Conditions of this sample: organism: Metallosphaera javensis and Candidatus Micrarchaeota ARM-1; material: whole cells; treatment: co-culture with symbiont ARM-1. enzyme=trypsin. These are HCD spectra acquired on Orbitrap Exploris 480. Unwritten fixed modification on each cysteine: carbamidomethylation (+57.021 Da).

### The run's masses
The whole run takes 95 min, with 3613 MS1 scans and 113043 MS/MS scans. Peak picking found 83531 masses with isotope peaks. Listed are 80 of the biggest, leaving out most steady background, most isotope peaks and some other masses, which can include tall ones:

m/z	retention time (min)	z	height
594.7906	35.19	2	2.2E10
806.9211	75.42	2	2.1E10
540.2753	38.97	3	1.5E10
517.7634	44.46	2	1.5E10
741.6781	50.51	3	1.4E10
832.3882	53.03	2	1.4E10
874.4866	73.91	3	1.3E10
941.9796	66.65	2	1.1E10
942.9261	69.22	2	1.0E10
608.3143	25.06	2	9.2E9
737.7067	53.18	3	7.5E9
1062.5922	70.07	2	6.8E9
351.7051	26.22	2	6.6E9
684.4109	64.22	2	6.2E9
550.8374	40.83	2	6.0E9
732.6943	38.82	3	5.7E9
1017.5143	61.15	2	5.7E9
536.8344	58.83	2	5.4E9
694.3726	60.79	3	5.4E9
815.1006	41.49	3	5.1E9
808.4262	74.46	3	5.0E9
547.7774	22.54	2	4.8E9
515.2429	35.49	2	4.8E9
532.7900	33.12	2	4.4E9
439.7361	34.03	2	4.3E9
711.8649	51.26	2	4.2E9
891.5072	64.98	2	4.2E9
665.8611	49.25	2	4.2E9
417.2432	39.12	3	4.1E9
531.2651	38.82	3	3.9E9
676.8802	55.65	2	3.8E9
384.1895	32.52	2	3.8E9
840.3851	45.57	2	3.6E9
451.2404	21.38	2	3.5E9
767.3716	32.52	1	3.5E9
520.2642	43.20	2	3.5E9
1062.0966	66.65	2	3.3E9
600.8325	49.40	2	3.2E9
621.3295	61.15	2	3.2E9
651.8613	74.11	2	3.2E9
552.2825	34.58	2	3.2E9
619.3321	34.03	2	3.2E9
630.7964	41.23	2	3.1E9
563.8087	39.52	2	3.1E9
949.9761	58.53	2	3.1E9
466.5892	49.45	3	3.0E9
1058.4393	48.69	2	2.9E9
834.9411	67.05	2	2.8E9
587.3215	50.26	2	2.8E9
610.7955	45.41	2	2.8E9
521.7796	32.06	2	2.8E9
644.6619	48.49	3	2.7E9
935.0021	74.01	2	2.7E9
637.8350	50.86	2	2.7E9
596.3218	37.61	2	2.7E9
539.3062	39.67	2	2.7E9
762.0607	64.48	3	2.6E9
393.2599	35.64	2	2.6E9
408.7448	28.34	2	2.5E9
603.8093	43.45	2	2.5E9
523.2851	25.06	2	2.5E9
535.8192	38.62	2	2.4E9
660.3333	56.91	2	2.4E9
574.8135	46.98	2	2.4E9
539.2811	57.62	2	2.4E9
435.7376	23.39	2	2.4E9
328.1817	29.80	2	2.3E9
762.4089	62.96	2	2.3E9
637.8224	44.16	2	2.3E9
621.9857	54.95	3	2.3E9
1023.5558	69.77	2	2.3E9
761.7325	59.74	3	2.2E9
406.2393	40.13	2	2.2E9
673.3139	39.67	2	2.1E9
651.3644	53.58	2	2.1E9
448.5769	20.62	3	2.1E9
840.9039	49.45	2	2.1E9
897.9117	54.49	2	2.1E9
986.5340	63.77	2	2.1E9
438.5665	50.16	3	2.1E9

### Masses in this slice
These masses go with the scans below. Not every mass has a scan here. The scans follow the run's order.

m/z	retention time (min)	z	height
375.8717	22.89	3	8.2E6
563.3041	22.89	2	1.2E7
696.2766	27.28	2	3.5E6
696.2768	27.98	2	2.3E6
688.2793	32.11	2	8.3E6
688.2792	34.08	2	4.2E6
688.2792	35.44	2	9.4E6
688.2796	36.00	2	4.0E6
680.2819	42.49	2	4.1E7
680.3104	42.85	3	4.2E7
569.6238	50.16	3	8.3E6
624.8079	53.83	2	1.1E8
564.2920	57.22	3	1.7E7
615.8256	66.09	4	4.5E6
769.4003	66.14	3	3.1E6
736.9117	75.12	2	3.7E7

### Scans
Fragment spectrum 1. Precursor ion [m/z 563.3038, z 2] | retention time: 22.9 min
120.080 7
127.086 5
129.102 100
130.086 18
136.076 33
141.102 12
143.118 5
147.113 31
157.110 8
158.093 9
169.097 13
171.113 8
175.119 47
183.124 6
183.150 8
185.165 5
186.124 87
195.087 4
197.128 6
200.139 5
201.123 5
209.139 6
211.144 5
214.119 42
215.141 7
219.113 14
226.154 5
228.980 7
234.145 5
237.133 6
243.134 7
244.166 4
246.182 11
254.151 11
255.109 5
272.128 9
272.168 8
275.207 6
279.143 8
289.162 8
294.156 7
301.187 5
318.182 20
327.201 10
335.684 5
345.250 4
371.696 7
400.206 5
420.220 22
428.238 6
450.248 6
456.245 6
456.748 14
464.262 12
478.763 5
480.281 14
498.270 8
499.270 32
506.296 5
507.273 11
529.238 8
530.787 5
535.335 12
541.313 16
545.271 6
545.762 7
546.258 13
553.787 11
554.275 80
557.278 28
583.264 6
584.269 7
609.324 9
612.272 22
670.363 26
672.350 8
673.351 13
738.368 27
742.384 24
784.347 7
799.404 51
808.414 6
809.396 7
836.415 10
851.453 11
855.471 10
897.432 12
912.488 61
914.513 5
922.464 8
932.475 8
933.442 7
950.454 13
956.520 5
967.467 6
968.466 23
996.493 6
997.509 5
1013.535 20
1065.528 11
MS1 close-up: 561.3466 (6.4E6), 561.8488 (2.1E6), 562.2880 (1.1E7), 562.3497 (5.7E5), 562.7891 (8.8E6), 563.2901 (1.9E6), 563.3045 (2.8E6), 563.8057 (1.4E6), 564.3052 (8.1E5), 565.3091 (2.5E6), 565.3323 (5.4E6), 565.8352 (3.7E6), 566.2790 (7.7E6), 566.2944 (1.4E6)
Matched peaks: 175.12 [y1+]; 420.22 [y4+]; 557.28 [y5+]; 279.14 [y5++]; 670.36 [y6+]; 335.68 [y6++]; 799.40 [y7+]; 400.21 [y7++]; 912.49 [y8+]; 456.75 [y8++]; 214.12 [b2+]; 327.20 [b3+]; 456.25 [b4+]; 157.11 [y1-H2O+]; 158.09 [y1-NH3+]; 186.12 [a2+]
Rank 1: NVIELHGTSR (confidence 0.99)

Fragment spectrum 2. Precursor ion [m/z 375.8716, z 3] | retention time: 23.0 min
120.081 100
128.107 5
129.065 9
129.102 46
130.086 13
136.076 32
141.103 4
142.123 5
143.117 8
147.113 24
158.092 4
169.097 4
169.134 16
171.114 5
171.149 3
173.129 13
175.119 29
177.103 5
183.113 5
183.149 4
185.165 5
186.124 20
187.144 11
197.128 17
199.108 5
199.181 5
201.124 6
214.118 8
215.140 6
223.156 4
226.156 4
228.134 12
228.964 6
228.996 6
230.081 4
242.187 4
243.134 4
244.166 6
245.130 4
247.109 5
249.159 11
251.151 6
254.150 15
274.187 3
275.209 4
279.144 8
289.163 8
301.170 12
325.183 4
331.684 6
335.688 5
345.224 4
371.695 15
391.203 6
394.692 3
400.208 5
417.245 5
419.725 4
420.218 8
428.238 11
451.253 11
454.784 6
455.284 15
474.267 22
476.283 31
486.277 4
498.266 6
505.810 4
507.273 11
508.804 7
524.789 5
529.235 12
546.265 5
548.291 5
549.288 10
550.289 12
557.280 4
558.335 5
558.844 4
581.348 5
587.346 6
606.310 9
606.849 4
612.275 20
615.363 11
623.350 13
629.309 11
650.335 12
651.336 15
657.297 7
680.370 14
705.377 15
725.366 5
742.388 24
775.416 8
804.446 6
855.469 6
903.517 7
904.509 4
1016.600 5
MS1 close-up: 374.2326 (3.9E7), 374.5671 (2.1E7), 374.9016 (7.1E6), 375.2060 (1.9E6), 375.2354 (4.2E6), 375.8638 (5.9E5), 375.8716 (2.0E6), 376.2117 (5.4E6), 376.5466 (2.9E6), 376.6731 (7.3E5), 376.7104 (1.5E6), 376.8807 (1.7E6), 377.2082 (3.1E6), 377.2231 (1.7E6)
The same neutral mass as scan 1, at another charge and at about the same time. Shared peaks include scan 1's b2+, y1+, y4+, y5+, y5++, y6++ and y7++.
Matched peaks: 175.12 [y1+]; 420.22 [y4+]; 557.28 [y5+]; 279.14 [y5++]; 335.69 [y6++]; 400.21 [y7++]; 214.12 [b2+]; 158.09 [y1-NH3+]; 391.20 [y7-H2O++]; 186.12 [a2+]
Rank 1: NVIELHGTSR (confidence 0.90)

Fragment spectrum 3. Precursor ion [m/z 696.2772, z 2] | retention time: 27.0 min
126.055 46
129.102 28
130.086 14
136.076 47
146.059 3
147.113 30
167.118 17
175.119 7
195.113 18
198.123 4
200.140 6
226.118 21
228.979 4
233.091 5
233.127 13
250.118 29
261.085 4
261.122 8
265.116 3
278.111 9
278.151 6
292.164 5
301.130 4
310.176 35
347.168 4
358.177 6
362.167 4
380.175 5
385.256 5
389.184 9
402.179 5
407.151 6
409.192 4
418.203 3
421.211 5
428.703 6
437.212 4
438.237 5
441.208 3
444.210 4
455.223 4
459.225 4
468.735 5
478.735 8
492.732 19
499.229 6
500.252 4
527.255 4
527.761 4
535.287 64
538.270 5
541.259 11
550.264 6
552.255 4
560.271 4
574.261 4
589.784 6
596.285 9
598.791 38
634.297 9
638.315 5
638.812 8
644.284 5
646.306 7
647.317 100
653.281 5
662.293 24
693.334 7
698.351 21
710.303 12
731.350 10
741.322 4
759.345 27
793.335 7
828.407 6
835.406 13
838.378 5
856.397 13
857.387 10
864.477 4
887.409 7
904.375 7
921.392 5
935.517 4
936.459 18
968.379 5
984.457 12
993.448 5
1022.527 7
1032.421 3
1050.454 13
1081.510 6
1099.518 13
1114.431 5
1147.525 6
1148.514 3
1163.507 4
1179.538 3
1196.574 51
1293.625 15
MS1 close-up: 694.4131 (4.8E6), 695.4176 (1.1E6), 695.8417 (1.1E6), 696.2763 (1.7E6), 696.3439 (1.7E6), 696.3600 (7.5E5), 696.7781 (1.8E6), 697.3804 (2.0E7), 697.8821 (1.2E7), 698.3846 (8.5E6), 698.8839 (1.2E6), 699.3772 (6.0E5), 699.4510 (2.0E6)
Matched peaks: 147.11 [y1+]; 278.15 [y2+]; 409.19 [y3+]; 653.28 [y5+]; 710.30 [y6+]; 1114.43 [y9+]; 278.11 [b2+]; 407.15 [b3+]; 129.10 [y1-H2O+]; 130.09 [y1-NH3+]; 261.12 [y2-NH3+]; 793.34 [y7-CH4SO+]; 921.39 [y8-CH4SO+]; 968.38 [y8-NH3+]; 261.09 [b2-NH3+]; 250.12 [a2+]; 136.08 [immonium Y]
Rank 1: NYEQM[Oxidation]GPM[Oxidation]MMK (confidence 0.95)

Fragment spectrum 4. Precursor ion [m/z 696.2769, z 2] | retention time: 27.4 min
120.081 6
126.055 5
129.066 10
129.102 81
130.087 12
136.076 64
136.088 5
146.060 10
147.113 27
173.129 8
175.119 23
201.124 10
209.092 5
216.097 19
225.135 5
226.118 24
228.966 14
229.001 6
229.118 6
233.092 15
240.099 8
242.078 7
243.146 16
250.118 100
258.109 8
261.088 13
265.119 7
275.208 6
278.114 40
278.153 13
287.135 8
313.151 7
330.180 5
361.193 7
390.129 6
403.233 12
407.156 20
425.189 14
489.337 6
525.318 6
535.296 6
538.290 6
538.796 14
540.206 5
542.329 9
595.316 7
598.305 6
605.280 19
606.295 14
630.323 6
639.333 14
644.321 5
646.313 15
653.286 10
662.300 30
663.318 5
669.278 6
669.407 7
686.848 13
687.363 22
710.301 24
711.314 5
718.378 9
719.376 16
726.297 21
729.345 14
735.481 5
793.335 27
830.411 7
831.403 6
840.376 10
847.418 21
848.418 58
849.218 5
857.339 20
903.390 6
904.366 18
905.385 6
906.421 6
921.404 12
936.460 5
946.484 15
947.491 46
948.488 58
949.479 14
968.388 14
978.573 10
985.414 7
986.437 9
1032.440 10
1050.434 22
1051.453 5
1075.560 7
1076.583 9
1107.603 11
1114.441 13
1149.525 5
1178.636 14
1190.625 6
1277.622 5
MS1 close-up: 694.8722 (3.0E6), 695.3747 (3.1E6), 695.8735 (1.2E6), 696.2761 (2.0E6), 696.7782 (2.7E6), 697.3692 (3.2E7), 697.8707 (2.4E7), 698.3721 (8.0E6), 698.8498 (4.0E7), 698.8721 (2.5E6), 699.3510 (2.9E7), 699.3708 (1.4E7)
Matched peaks: 147.11 [y1+]; 278.15 [y2+]; 425.19 [y3+]; 669.28 [y5+]; 726.30 [y6+]; 857.34 [y7+]; 1114.44 [y9+]; 278.11 [b2+]; 407.16 [b3+]; 129.10 [y1-H2O+]; 130.09 [y1-NH3+]; 361.19 [y3-CH4SO+]; 605.28 [y5-CH4SO+]; 662.30 [y6-CH4SO+]; 921.40 [y8-CH4SO+]; 261.09 [b2-NH3+]; 390.13 [b3-NH3+]; 250.12 [a2+]; 136.08 [immonium Y]
Rank 1: NYEQMGPM[Oxidation]M[Oxidation]MK (confidence 0.45); NYEQM[Oxidation]GPMM[Oxidation]MK (confidence 0.45)
The site of the modification is ambiguous.

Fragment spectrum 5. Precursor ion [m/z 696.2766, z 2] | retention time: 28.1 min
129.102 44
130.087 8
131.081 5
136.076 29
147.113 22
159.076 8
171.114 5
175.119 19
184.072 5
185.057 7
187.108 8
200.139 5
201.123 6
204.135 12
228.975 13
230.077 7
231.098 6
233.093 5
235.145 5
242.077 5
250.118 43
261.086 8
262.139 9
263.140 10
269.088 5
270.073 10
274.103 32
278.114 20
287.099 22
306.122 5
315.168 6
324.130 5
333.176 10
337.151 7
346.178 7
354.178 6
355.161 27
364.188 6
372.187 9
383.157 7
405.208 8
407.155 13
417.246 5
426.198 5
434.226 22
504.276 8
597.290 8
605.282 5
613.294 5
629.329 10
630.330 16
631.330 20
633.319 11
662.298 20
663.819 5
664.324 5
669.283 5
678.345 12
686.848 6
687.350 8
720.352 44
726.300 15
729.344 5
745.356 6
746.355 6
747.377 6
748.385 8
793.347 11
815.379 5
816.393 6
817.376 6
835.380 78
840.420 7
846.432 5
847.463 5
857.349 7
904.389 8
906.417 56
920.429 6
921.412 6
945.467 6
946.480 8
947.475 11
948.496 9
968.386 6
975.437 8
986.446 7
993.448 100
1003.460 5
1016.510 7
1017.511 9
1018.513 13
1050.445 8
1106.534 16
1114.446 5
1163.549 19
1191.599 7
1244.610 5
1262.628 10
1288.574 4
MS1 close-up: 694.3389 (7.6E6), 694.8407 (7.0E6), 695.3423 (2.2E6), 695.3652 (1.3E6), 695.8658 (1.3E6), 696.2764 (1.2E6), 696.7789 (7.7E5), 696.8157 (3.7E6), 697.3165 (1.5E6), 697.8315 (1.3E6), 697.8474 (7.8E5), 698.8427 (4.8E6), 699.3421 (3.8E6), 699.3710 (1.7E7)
Matched peaks: 147.11 [y1+]; 669.28 [y5+]; 726.30 [y6+]; 857.35 [y7+]; 1114.45 [y9+]; 278.11 [b2+]; 407.16 [b3+]; 129.10 [y1-H2O+]; 130.09 [y1-NH3+]; 605.28 [y5-CH4SO+]; 662.30 [y6-CH4SO+]; 793.35 [y7-CH4SO+]; 968.39 [y8-NH3+]; 1050.45 [y9-CH4SO+]; 261.09 [b2-NH3+]; 250.12 [a2+]; 136.08 [immonium Y]
Rank 1: NYEQMGPM[Oxidation]MM[Oxidation]K (confidence 0.35); NYEQMGPM[Oxidation]M[Oxidation]MK (confidence 0.30); NYEQMGPMM[Oxidation]M[Oxidation]K (confidence 0.25)
The site of the modification is ambiguous.

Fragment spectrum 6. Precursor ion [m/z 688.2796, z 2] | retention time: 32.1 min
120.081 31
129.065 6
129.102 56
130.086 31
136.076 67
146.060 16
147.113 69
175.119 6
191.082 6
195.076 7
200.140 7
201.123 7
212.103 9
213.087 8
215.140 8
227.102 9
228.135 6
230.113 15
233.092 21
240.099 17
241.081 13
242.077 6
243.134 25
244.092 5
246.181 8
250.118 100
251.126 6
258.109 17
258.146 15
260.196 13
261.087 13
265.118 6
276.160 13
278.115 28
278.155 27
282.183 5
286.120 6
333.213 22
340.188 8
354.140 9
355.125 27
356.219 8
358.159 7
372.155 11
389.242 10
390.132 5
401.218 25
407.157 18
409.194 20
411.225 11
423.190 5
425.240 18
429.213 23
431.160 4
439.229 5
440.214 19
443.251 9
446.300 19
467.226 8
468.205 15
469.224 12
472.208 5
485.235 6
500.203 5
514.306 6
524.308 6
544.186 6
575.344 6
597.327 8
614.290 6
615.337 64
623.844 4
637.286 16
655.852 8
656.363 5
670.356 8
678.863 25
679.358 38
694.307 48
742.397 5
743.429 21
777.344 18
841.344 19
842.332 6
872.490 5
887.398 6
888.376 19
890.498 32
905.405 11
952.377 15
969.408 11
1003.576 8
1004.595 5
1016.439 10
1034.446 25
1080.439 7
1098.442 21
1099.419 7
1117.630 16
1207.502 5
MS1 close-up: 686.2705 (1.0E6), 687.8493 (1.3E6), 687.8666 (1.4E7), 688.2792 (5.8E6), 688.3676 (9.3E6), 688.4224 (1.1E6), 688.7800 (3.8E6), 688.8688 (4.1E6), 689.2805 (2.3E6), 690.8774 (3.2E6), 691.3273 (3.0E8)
Against scan 3, this peptide measures about 16.00 Da lighter. Shared peaks include that scan's b2+, b3+, y1+, y2+ and y3+. Shifted by that mass: that scan's y5+ to 637.29, y6+ to 694.31, y9+ to 1098.44.
Matched peaks: 147.11 [y1+]; 278.16 [y2+]; 409.19 [y3+]; 637.29 [y5+]; 694.31 [y6+]; 841.34 [y7+]; 969.41 [y8+]; 1098.44 [y9+]; 278.12 [b2+]; 407.16 [b3+]; 129.10 [y1-H2O+]; 130.09 [y1-NH3+]; 777.34 [y7-CH4SO+]; 905.41 [y8-CH4SO+]; 952.38 [y8-NH3+]; 1034.45 [y9-CH4SO+]; 1080.44 [y9-H2O+]; 261.09 [b2-NH3+]; 390.13 [b3-NH3+]; 250.12 [a2+]; 286.12 [int(GPM)]; 136.08 [immonium Y]
Rank 1: NYEQM[Oxidation]GPMMMK (confidence 0.99)

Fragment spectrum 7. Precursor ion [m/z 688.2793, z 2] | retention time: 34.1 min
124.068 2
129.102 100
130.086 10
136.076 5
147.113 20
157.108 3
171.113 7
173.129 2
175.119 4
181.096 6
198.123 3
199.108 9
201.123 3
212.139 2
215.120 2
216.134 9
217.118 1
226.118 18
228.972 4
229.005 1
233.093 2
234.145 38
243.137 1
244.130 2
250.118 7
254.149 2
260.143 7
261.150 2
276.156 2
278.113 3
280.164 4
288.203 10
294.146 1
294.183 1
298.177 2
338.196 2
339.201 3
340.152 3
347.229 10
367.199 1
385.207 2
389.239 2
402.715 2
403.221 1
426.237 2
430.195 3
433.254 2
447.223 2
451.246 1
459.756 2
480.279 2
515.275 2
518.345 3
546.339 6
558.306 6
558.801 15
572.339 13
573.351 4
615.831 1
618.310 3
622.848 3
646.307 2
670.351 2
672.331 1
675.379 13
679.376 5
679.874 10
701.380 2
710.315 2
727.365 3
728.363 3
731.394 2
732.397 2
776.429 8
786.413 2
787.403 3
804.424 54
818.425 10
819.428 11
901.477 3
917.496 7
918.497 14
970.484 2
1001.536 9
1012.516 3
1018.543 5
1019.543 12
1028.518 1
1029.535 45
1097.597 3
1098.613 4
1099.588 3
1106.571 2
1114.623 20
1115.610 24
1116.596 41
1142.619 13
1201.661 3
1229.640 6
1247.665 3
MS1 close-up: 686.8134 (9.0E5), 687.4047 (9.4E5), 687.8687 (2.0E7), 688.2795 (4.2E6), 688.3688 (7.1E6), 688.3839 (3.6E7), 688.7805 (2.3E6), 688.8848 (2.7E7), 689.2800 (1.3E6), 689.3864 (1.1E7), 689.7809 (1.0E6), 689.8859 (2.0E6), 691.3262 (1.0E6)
Matched peaks: 147.11 [y1+]; 710.32 [y6+]; 278.11 [b2+]; 129.10 [y1-H2O+]; 130.09 [y1-NH3+]; 260.14 [y2-H2O+]; 646.31 [y6-CH4SO+]; 250.12 [a2+]; 136.08 [immonium Y]
Rank 1: NYEQMGPM[Oxidation]MMK (confidence 0.25); NYEQM[Oxidation]GPMMMK (confidence 0.25); NYEQMGPMMM[Oxidation]K (confidence 0.20); NYEQMGPMM[Oxidation]MK (confidence 0.20)
The site of the modification is ambiguous.

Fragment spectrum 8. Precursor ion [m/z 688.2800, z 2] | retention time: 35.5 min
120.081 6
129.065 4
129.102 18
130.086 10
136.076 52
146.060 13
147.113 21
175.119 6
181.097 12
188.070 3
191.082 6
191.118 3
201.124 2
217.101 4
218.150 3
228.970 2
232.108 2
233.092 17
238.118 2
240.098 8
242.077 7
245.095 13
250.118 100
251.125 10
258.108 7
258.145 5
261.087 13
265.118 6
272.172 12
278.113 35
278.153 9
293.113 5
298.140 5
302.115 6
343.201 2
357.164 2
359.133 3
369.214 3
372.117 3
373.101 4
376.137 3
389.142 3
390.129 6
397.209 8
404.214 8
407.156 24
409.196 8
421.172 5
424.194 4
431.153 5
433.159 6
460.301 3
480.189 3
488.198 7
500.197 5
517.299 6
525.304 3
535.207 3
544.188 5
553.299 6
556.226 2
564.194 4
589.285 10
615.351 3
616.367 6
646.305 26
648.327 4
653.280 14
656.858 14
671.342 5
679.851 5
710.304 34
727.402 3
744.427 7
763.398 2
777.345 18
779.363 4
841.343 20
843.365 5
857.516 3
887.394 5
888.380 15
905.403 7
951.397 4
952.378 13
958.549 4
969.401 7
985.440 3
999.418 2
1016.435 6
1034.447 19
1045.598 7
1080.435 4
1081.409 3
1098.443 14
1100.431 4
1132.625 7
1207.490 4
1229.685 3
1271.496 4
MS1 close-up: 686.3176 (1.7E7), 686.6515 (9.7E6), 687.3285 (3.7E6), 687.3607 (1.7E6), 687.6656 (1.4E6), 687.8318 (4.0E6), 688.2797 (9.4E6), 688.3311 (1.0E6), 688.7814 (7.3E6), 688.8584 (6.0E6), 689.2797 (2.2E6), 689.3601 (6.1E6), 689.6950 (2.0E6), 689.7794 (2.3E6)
The same precursor as scan 6, but 3 min later. A modification may sit on another residue here, which would move the fragments between the two sites. The peaks in common include scan 6's b2+, b3+, y1+, y2+, y3+, y7+, y8+ and y9+.
Matched peaks: 147.11 [y1+]; 278.15 [y2+]; 409.20 [y3+]; 556.23 [y4+]; 653.28 [y5+]; 710.30 [y6+]; 841.34 [y7+]; 421.17 [y7++]; 969.40 [y8+]; 1098.44 [y9+]; 278.11 [b2+]; 407.16 [b3+]; 129.10 [y1-H2O+]; 130.09 [y1-NH3+]; 589.29 [y5-CH4SO+]; 646.31 [y6-CH4SO+]; 777.35 [y7-CH4SO+]; 905.40 [y8-CH4SO+]; 952.38 [y8-NH3+]; 1034.45 [y9-CH4SO+]; 1080.44 [y9-H2O+]; 1081.41 [y9-NH3+]; 261.09 [b2-NH3+]; 389.14 [b3-H2O+]; 390.13 [b3-NH3+]; 250.12 [a2+]; 217.10 [int(PM[Oxidation]-CO)]; 240.10 [int(EQ-H2O)]; 245.10 [int(PM[Oxidation])]; 258.11 [int(EQ)]; 265.12 [int(YE-CO)]; 293.11 [int(YE)]; 302.12 [int(GPM[Oxidation])]; 376.14 [int(PM[Oxidation]M)]; 433.16 [int(MGPM[Oxidation])]; 136.08 [immonium Y]
Rank 1: NYEQMGPM[Oxidation]MMK (confidence 0.95); NYEQMGPMM[Oxidation]MK (confidence 0.05)
The site of the modification is ambiguous.

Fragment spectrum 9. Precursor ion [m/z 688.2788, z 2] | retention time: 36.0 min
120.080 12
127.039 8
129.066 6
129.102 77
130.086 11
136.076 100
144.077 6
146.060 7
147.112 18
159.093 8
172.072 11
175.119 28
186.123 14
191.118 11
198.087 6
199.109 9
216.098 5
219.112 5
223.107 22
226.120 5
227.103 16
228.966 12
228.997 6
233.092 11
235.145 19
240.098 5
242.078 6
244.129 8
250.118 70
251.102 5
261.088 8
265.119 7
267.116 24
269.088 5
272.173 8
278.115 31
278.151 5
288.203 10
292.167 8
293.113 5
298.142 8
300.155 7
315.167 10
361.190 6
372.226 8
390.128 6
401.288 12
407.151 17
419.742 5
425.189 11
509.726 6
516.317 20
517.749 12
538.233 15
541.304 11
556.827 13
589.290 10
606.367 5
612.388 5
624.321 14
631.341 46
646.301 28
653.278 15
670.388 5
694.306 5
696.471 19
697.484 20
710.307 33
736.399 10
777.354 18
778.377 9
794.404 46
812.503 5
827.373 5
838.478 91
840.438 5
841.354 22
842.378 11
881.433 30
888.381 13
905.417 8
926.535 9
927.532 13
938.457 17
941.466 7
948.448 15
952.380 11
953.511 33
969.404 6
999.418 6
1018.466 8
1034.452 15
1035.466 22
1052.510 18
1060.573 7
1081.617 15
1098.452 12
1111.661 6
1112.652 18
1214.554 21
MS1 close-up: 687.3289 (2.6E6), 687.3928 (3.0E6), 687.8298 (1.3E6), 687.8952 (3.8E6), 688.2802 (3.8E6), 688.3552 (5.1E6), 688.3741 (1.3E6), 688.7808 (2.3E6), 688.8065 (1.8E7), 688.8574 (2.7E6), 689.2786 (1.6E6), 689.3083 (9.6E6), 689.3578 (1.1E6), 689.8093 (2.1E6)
Same precursor as scan 6, but 4 min later. A modification may sit on another residue here, which would move the fragments between the two sites. The peaks in common include that scan's b2+, b3+, y1+, y2+, y7+, y8+ and y9+.
Matched peaks: 147.11 [y1+]; 278.15 [y2+]; 425.19 [y3+]; 653.28 [y5+]; 710.31 [y6+]; 841.35 [y7+]; 969.40 [y8+]; 1098.45 [y9+]; 278.12 [b2+]; 407.15 [b3+]; 129.10 [y1-H2O+]; 130.09 [y1-NH3+]; 361.19 [y3-CH4SO+]; 646.30 [y6-CH4SO+]; 952.38 [y8-NH3+]; 1034.45 [y9-CH4SO+]; 261.09 [b2-NH3+]; 390.13 [b3-NH3+]; 250.12 [a2+]; 136.08 [immonium Y]
Rank 1: NYEQMGPMM[Oxidation]MK (confidence 0.80); NYEQMGPMMM[Oxidation]K (confidence 0.15); NYEQMGPM[Oxidation]MMK (confidence 0.05)
The site of the modification is ambiguous.

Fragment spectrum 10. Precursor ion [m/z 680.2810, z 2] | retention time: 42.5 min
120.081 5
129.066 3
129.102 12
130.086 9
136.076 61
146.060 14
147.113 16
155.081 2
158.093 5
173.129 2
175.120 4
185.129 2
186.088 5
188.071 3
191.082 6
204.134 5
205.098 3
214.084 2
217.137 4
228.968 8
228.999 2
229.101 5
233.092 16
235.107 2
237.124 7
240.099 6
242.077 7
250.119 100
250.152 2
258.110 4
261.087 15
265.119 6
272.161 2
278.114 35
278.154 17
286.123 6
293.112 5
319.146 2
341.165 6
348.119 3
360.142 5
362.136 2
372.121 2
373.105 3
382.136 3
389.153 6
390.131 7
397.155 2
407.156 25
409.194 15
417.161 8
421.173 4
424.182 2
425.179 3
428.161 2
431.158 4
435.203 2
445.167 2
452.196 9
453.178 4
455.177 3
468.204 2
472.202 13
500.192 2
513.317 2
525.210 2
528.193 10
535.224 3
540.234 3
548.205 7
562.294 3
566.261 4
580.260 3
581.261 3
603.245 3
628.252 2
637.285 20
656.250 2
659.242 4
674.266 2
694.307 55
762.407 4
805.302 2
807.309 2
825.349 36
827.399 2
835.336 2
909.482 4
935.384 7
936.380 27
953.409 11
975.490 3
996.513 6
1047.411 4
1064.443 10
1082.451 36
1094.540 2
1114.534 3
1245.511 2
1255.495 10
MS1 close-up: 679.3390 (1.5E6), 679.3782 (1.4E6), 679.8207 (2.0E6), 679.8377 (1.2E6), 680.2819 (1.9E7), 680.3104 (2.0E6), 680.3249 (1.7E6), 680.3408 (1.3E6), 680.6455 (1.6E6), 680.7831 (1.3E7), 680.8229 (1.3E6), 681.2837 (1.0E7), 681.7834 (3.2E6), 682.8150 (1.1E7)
Compared with scan 6, this peptide measures about 16.00 Da lighter. Recurring here: scan 6's b2+, b3+, y1+, y2+, y3+, y5+ and y6+. Shifted by that mass: scan 6's y7+ to 825.35, y8+ to 953.41, y9+ to 1082.45.
Matched peaks: 147.11 [y1+]; 278.15 [y2+]; 409.19 [y3+]; 540.23 [y4+]; 637.29 [y5+]; 319.15 [y5++]; 694.31 [y6+]; 825.35 [y7+]; 953.41 [y8+]; 1082.45 [y9+]; 1245.51 [y10+]; 278.11 [b2+]; 407.16 [b3+]; 129.10 [y1-H2O+]; 130.09 [y1-NH3+]; 936.38 [y8-NH3+]; 1064.44 [y9-H2O+]; 261.09 [b2-NH3+]; 390.13 [b3-NH3+]; 250.12 [a2+]; 155.08 [int(GP)]; 229.10 [int(PM)]; 240.10 [int(EQ-H2O)]; 258.11 [int(EQ)]; 265.12 [int(YE-CO)]; 286.12 [int(MGP)]; 293.11 [int(YE)]; 360.14 [int(PMM)]; 417.16 [int(MGPM)]; 421.17 [int(YEQ)]; 136.08 [immonium Y]
Rank 1: NYEQMGPMMMK (confidence 0.99)
Likely co-fragmented peptide: GSSMSFSIVNSSR/2 at m/z 679.82, with 175.12 [y1+]; 562.29 [y5+]; 762.41 [y7+]; 909.48 [y8+]; 996.51 [y9+]

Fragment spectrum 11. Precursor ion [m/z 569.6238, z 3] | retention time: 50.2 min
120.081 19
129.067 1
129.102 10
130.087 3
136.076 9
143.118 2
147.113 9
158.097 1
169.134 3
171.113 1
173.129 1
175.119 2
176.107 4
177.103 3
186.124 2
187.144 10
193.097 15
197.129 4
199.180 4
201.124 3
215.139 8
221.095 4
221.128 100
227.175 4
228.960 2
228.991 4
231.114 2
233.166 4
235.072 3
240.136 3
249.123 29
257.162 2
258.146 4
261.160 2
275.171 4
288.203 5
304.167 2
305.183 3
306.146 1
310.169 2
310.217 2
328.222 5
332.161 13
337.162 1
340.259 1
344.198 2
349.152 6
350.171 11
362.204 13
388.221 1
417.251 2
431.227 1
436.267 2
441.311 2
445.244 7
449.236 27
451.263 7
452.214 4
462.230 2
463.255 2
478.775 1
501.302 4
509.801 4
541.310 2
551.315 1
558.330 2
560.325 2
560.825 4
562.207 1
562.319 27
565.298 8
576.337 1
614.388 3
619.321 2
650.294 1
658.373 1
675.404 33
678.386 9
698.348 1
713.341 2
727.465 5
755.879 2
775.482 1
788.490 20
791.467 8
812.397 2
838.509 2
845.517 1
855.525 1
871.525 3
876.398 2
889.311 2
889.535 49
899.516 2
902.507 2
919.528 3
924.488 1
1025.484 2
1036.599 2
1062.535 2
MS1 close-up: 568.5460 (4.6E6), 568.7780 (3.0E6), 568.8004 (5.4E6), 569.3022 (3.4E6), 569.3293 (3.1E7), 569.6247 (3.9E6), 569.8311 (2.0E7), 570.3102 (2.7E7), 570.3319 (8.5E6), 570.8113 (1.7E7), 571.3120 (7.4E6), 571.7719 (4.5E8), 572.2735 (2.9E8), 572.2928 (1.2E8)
Matched peaks: 175.12 [y1+]; 288.20 [y2+]; 713.34 [y5+]; 876.40 [y6+]; 698.35 [y11++]; 755.88 [y12++]; 197.13 [b2+]; 812.40 [y6-CH4SO+]; 1062.54 [y8-CH4SO+]; 169.13 [a2+]; 136.08 [immonium Y]
Rank 1: VPDAVVHIYYM[Oxidation]DIR (confidence 0.90)

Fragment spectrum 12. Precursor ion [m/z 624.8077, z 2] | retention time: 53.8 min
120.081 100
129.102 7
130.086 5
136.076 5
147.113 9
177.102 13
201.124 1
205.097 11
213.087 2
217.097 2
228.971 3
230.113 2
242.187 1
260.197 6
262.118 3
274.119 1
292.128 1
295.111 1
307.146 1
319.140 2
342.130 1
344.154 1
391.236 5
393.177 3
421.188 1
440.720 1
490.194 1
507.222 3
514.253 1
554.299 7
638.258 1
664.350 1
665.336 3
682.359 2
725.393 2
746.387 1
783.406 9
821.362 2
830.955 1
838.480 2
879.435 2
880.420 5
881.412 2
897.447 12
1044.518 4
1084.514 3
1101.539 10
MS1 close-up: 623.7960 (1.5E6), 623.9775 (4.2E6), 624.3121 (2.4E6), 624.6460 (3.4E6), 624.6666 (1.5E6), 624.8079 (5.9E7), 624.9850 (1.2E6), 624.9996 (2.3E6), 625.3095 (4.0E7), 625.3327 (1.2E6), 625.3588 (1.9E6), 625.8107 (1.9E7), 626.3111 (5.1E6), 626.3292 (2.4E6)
Matched peaks: 147.11 [y1+]; 260.20 [y2+]; 391.24 [y3+]; 554.30 [y4+]; 682.36 [y5+]; 783.41 [y6+]; 897.45 [y7+]; 1044.52 [y8+]; 1101.54 [y9+]; 205.10 [b2+]; 129.10 [y1-H2O+]; 130.09 [y1-NH3+]; 242.19 [y2-H2O+]; 665.34 [y5-NH3+]; 879.44 [y7-H2O+]; 880.42 [y7-NH3+]; 514.25 [y8-NH3++]; 177.10 [a2+]; 230.11 [int(TQ)]; 262.12 [int(FN)]; 292.13 [int(QY)]; 295.11 [int(YM)]; 319.14 [int(GFN)]; 344.15 [int(NTQ)]; 393.18 [int(TQY)]; 507.22 [int(NTQY)]; 120.08 [immonium F]; 136.08 [immonium Y]
Rank 1: FGFNTQYMLK (confidence 0.98)

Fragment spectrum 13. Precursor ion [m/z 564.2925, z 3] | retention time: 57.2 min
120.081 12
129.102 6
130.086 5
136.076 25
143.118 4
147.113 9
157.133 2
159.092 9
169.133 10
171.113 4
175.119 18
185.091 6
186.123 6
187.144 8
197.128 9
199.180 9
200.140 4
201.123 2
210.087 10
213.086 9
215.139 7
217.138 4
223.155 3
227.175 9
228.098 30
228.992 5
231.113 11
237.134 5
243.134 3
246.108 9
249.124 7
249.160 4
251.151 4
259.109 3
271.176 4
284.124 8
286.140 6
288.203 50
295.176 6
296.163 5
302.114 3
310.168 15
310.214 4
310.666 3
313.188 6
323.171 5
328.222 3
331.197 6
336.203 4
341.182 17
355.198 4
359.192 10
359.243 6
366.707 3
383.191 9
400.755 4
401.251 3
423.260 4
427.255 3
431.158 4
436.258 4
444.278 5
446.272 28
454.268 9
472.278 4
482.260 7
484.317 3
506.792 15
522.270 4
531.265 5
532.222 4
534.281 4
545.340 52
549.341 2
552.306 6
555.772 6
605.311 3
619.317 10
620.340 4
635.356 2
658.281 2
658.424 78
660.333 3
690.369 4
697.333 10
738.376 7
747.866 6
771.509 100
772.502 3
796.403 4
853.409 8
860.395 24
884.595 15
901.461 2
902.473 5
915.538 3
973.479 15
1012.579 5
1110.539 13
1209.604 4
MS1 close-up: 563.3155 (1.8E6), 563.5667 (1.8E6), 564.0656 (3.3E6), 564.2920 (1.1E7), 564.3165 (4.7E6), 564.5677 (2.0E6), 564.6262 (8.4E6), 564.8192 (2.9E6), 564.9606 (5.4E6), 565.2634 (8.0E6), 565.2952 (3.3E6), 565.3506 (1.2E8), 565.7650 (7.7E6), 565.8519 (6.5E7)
Relative to scan 11, the neutral mass is about 15.99 Da lighter. Shared peaks include that scan's b2+, y1+ and y2+. Moved by the same mass, divided by the ion's charge: that scan's y5+ to 697.33, y6+ to 860.40, y12++ to 747.87.
Matched peaks: 175.12 [y1+]; 288.20 [y2+]; 697.33 [y5+]; 860.40 [y6+]; 973.48 [y7+]; 1110.54 [y8+]; 555.77 [y8++]; 1209.60 [y9+]; 605.31 [y9++]; 690.37 [y11++]; 747.87 [y12++]; 796.40 [y13++]; 531.27 [y13+++]; 197.13 [b2+]; 383.19 [b4+]; 482.26 [b5+]; 271.18 [y2-NH3+]; 169.13 [a2+]; 355.20 [a4+]; 454.27 [a5+]; 284.12 [int(PDA)]; 286.14 [int(DAV)]; 336.20 [int(VVH)]; 619.32 [int(PDAVVH)]; 136.08 [immonium Y]
Rank 1: VPDAVVHIYYMDIR (confidence 0.99)

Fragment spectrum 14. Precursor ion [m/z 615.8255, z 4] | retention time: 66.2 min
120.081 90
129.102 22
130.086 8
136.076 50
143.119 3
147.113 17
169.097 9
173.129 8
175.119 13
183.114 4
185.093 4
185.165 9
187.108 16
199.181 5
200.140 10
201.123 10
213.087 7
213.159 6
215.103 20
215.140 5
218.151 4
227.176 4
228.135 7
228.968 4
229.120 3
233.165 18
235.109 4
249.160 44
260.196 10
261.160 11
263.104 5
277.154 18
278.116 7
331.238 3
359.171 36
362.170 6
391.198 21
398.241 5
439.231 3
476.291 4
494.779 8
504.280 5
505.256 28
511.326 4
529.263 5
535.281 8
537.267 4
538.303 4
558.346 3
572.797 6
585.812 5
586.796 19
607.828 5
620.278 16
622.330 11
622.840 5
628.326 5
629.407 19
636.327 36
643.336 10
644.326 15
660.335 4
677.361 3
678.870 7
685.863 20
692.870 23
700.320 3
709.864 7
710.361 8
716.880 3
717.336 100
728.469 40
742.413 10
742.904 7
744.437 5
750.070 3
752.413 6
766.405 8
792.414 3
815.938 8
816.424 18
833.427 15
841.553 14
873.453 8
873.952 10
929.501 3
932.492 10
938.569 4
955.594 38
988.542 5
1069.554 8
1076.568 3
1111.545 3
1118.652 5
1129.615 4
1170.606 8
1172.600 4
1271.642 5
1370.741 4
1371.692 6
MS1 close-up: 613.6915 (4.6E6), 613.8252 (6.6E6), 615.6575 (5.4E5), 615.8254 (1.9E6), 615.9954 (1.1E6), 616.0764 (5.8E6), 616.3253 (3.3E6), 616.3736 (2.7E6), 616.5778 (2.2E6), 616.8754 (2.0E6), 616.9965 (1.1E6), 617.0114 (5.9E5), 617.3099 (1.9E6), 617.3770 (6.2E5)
Matched peaks: 175.12 [y1+]; 505.26 [y4+]; 620.28 [y5+]; 717.34 [y6+]; 359.17 [y6++]; 929.50 [y8+]; 1076.57 [y9+]; 644.33 [b6+]; 537.27 [b10++]; 586.80 [b11++]; 1271.64 [b12+]; 636.33 [b12++]; 692.87 [b13++]; 766.41 [b14++]; 1370.74 [y12-NH3+]; 742.90 [y13-H2O++]; 120.08 [immonium F]
Rank 1: KTEDAVKDADVVIFLVPDMAQR (confidence 0.90)
Likely co-fragmented peptide: LYNIVANLIAK/2 at m/z 616.37, with 147.11 [y1+]; 218.15 [y2+]; 277.15 [b2+]; 391.20 [b3+]; 504.28 [b4+]; 728.47 [y7+]; 841.55 [y8+]; 955.59 [y9+]; 1118.65 [y10+]

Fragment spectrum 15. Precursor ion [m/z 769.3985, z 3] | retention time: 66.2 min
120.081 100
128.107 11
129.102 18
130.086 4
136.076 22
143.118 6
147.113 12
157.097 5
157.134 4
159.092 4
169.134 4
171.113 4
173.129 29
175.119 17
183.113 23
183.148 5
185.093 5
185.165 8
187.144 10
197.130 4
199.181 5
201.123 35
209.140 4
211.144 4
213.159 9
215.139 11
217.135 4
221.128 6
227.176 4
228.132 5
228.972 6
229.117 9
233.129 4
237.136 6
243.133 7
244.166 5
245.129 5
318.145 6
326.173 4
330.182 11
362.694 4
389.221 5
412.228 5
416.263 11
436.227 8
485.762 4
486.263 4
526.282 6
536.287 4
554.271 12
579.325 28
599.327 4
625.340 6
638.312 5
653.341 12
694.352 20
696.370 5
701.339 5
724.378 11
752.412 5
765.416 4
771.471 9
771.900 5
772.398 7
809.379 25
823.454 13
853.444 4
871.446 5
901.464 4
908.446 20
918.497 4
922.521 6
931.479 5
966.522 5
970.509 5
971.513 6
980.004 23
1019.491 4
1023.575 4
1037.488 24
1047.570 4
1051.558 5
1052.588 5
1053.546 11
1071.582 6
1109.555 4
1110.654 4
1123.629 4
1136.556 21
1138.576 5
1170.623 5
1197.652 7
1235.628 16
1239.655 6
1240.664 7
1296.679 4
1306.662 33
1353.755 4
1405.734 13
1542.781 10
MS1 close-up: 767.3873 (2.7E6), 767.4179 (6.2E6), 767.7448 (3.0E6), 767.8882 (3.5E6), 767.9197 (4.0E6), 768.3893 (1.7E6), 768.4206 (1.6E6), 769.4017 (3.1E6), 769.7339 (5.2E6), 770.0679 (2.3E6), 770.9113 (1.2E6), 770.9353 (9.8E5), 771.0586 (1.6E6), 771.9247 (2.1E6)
Matched peaks: 175.12 [y1+]; 416.26 [y4+]; 579.33 [y5+]; 694.35 [y6+]; 809.38 [y7+]; 908.45 [y8+]; 1037.49 [y9+]; 1136.56 [y10+]; 1235.63 [y11+]; 1306.66 [y12+]; 1405.73 [y13+]; 1542.78 [y14+]; 771.90 [y14++]; 931.48 [y17++]; 980.00 [y18++]; 1053.55 [y19++]; 201.12 [b2+]; 901.46 [b8+]; 536.29 [b10++]; 1170.62 [b11+]; 1019.49 [y9-H2O+]; 183.11 [b2-H2O+]; 330.18 [b3-H2O+]; 173.13 [a2+]; 129.10 [int(GV-CO)]; 143.12 [int(VA-CO)]; 157.10 [int(GV)]; 171.11 [int(VA)]; 209.14 [int(VH-CO)]; 217.14 [int(FP-CO)]; 229.12 [int(VE)]; 237.14 [int(VH)]; 245.13 [int(FP)]; 318.15 [int(PYG)]; 554.27 [int(PYGVH)]; 653.34 [int(PYGVHV)]; 120.08 [immonium F]; 136.08 [immonium Y]; 772.40 [y14++ isotope]
Rank 1: VTFPYGVHVAVVEVDDYGIAR (confidence 0.99)

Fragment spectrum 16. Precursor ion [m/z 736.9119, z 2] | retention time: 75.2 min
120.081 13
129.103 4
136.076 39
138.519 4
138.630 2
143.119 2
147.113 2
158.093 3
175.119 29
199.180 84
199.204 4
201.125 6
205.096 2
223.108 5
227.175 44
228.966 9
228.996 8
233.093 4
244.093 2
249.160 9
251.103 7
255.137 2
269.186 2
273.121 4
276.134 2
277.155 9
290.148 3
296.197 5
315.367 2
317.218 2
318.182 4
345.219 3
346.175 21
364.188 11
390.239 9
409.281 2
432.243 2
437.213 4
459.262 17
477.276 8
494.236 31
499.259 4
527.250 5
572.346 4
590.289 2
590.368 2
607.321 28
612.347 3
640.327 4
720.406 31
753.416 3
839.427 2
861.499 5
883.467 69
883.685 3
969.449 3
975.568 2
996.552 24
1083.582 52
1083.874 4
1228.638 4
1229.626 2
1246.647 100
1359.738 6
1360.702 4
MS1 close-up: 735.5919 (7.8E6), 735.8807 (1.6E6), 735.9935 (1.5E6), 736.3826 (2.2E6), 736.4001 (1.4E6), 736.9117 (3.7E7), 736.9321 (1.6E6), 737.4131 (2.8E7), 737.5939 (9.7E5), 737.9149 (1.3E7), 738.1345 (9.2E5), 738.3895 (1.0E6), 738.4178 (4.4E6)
Matched peaks: 175.12 [y1+]; 290.15 [y2+]; 437.21 [y3+]; 494.24 [y4+]; 607.32 [y5+]; 720.41 [y6+]; 883.47 [y7+]; 996.55 [y8+]; 1083.58 [y9+]; 1246.65 [y10+]; 1359.74 [y11+]; 227.18 [b2+]; 390.24 [b3+]; 477.28 [b4+]; 753.42 [b6+]; 158.09 [y1-NH3+]; 273.12 [y2-NH3+]; 590.29 [y5-NH3+]; 1228.64 [y10-H2O+]; 1229.63 [y10-NH3+]; 459.26 [b4-H2O+]; 572.35 [b5-H2O+]; 199.18 [a2+]; 201.13 [int(SL)]; 205.10 [int(GF)]; 223.11 [int(YS-CO)]; 233.09 [int(YS-H2O)]; 249.16 [int(IY-CO)]; 251.10 [int(YS)]; 277.16 [int(IY)]; 318.18 [int(LGF)]; 346.18 [int(IYS-H2O)]; 364.19 [int(IYS)]; 527.25 [int(YSLY)]; 120.08 [immonium F]; 136.08 [immonium Y]
Rank 1: IIYSLYILGFDR (confidence 0.99)

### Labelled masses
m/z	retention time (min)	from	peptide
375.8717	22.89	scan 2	NVIELHGTSR
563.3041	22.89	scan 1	NVIELHGTSR
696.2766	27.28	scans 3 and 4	NYEQM[Oxidation]GPM[Oxidation]MMK
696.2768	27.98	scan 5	NYEQMGPM[Oxidation]MM[Oxidation]K (site uncertain)
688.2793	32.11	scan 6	NYEQM[Oxidation]GPMMMK
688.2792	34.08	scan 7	NYEQMGPM[Oxidation]MMK (site uncertain)
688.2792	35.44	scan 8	NYEQMGPM[Oxidation]MMK (site uncertain)
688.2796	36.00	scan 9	NYEQMGPMM[Oxidation]MK (site uncertain)
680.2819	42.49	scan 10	NYEQMGPMMMK
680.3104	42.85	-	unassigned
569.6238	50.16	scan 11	VPDAVVHIYYM[Oxidation]DIR
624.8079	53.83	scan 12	FGFNTQYMLK
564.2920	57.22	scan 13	VPDAVVHIYYMDIR
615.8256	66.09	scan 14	KTEDAVKDADVVIFLVPDMAQR
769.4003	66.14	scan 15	VTFPYGVHVAVVEVDDYGIAR
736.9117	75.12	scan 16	IIYSLYILGFDR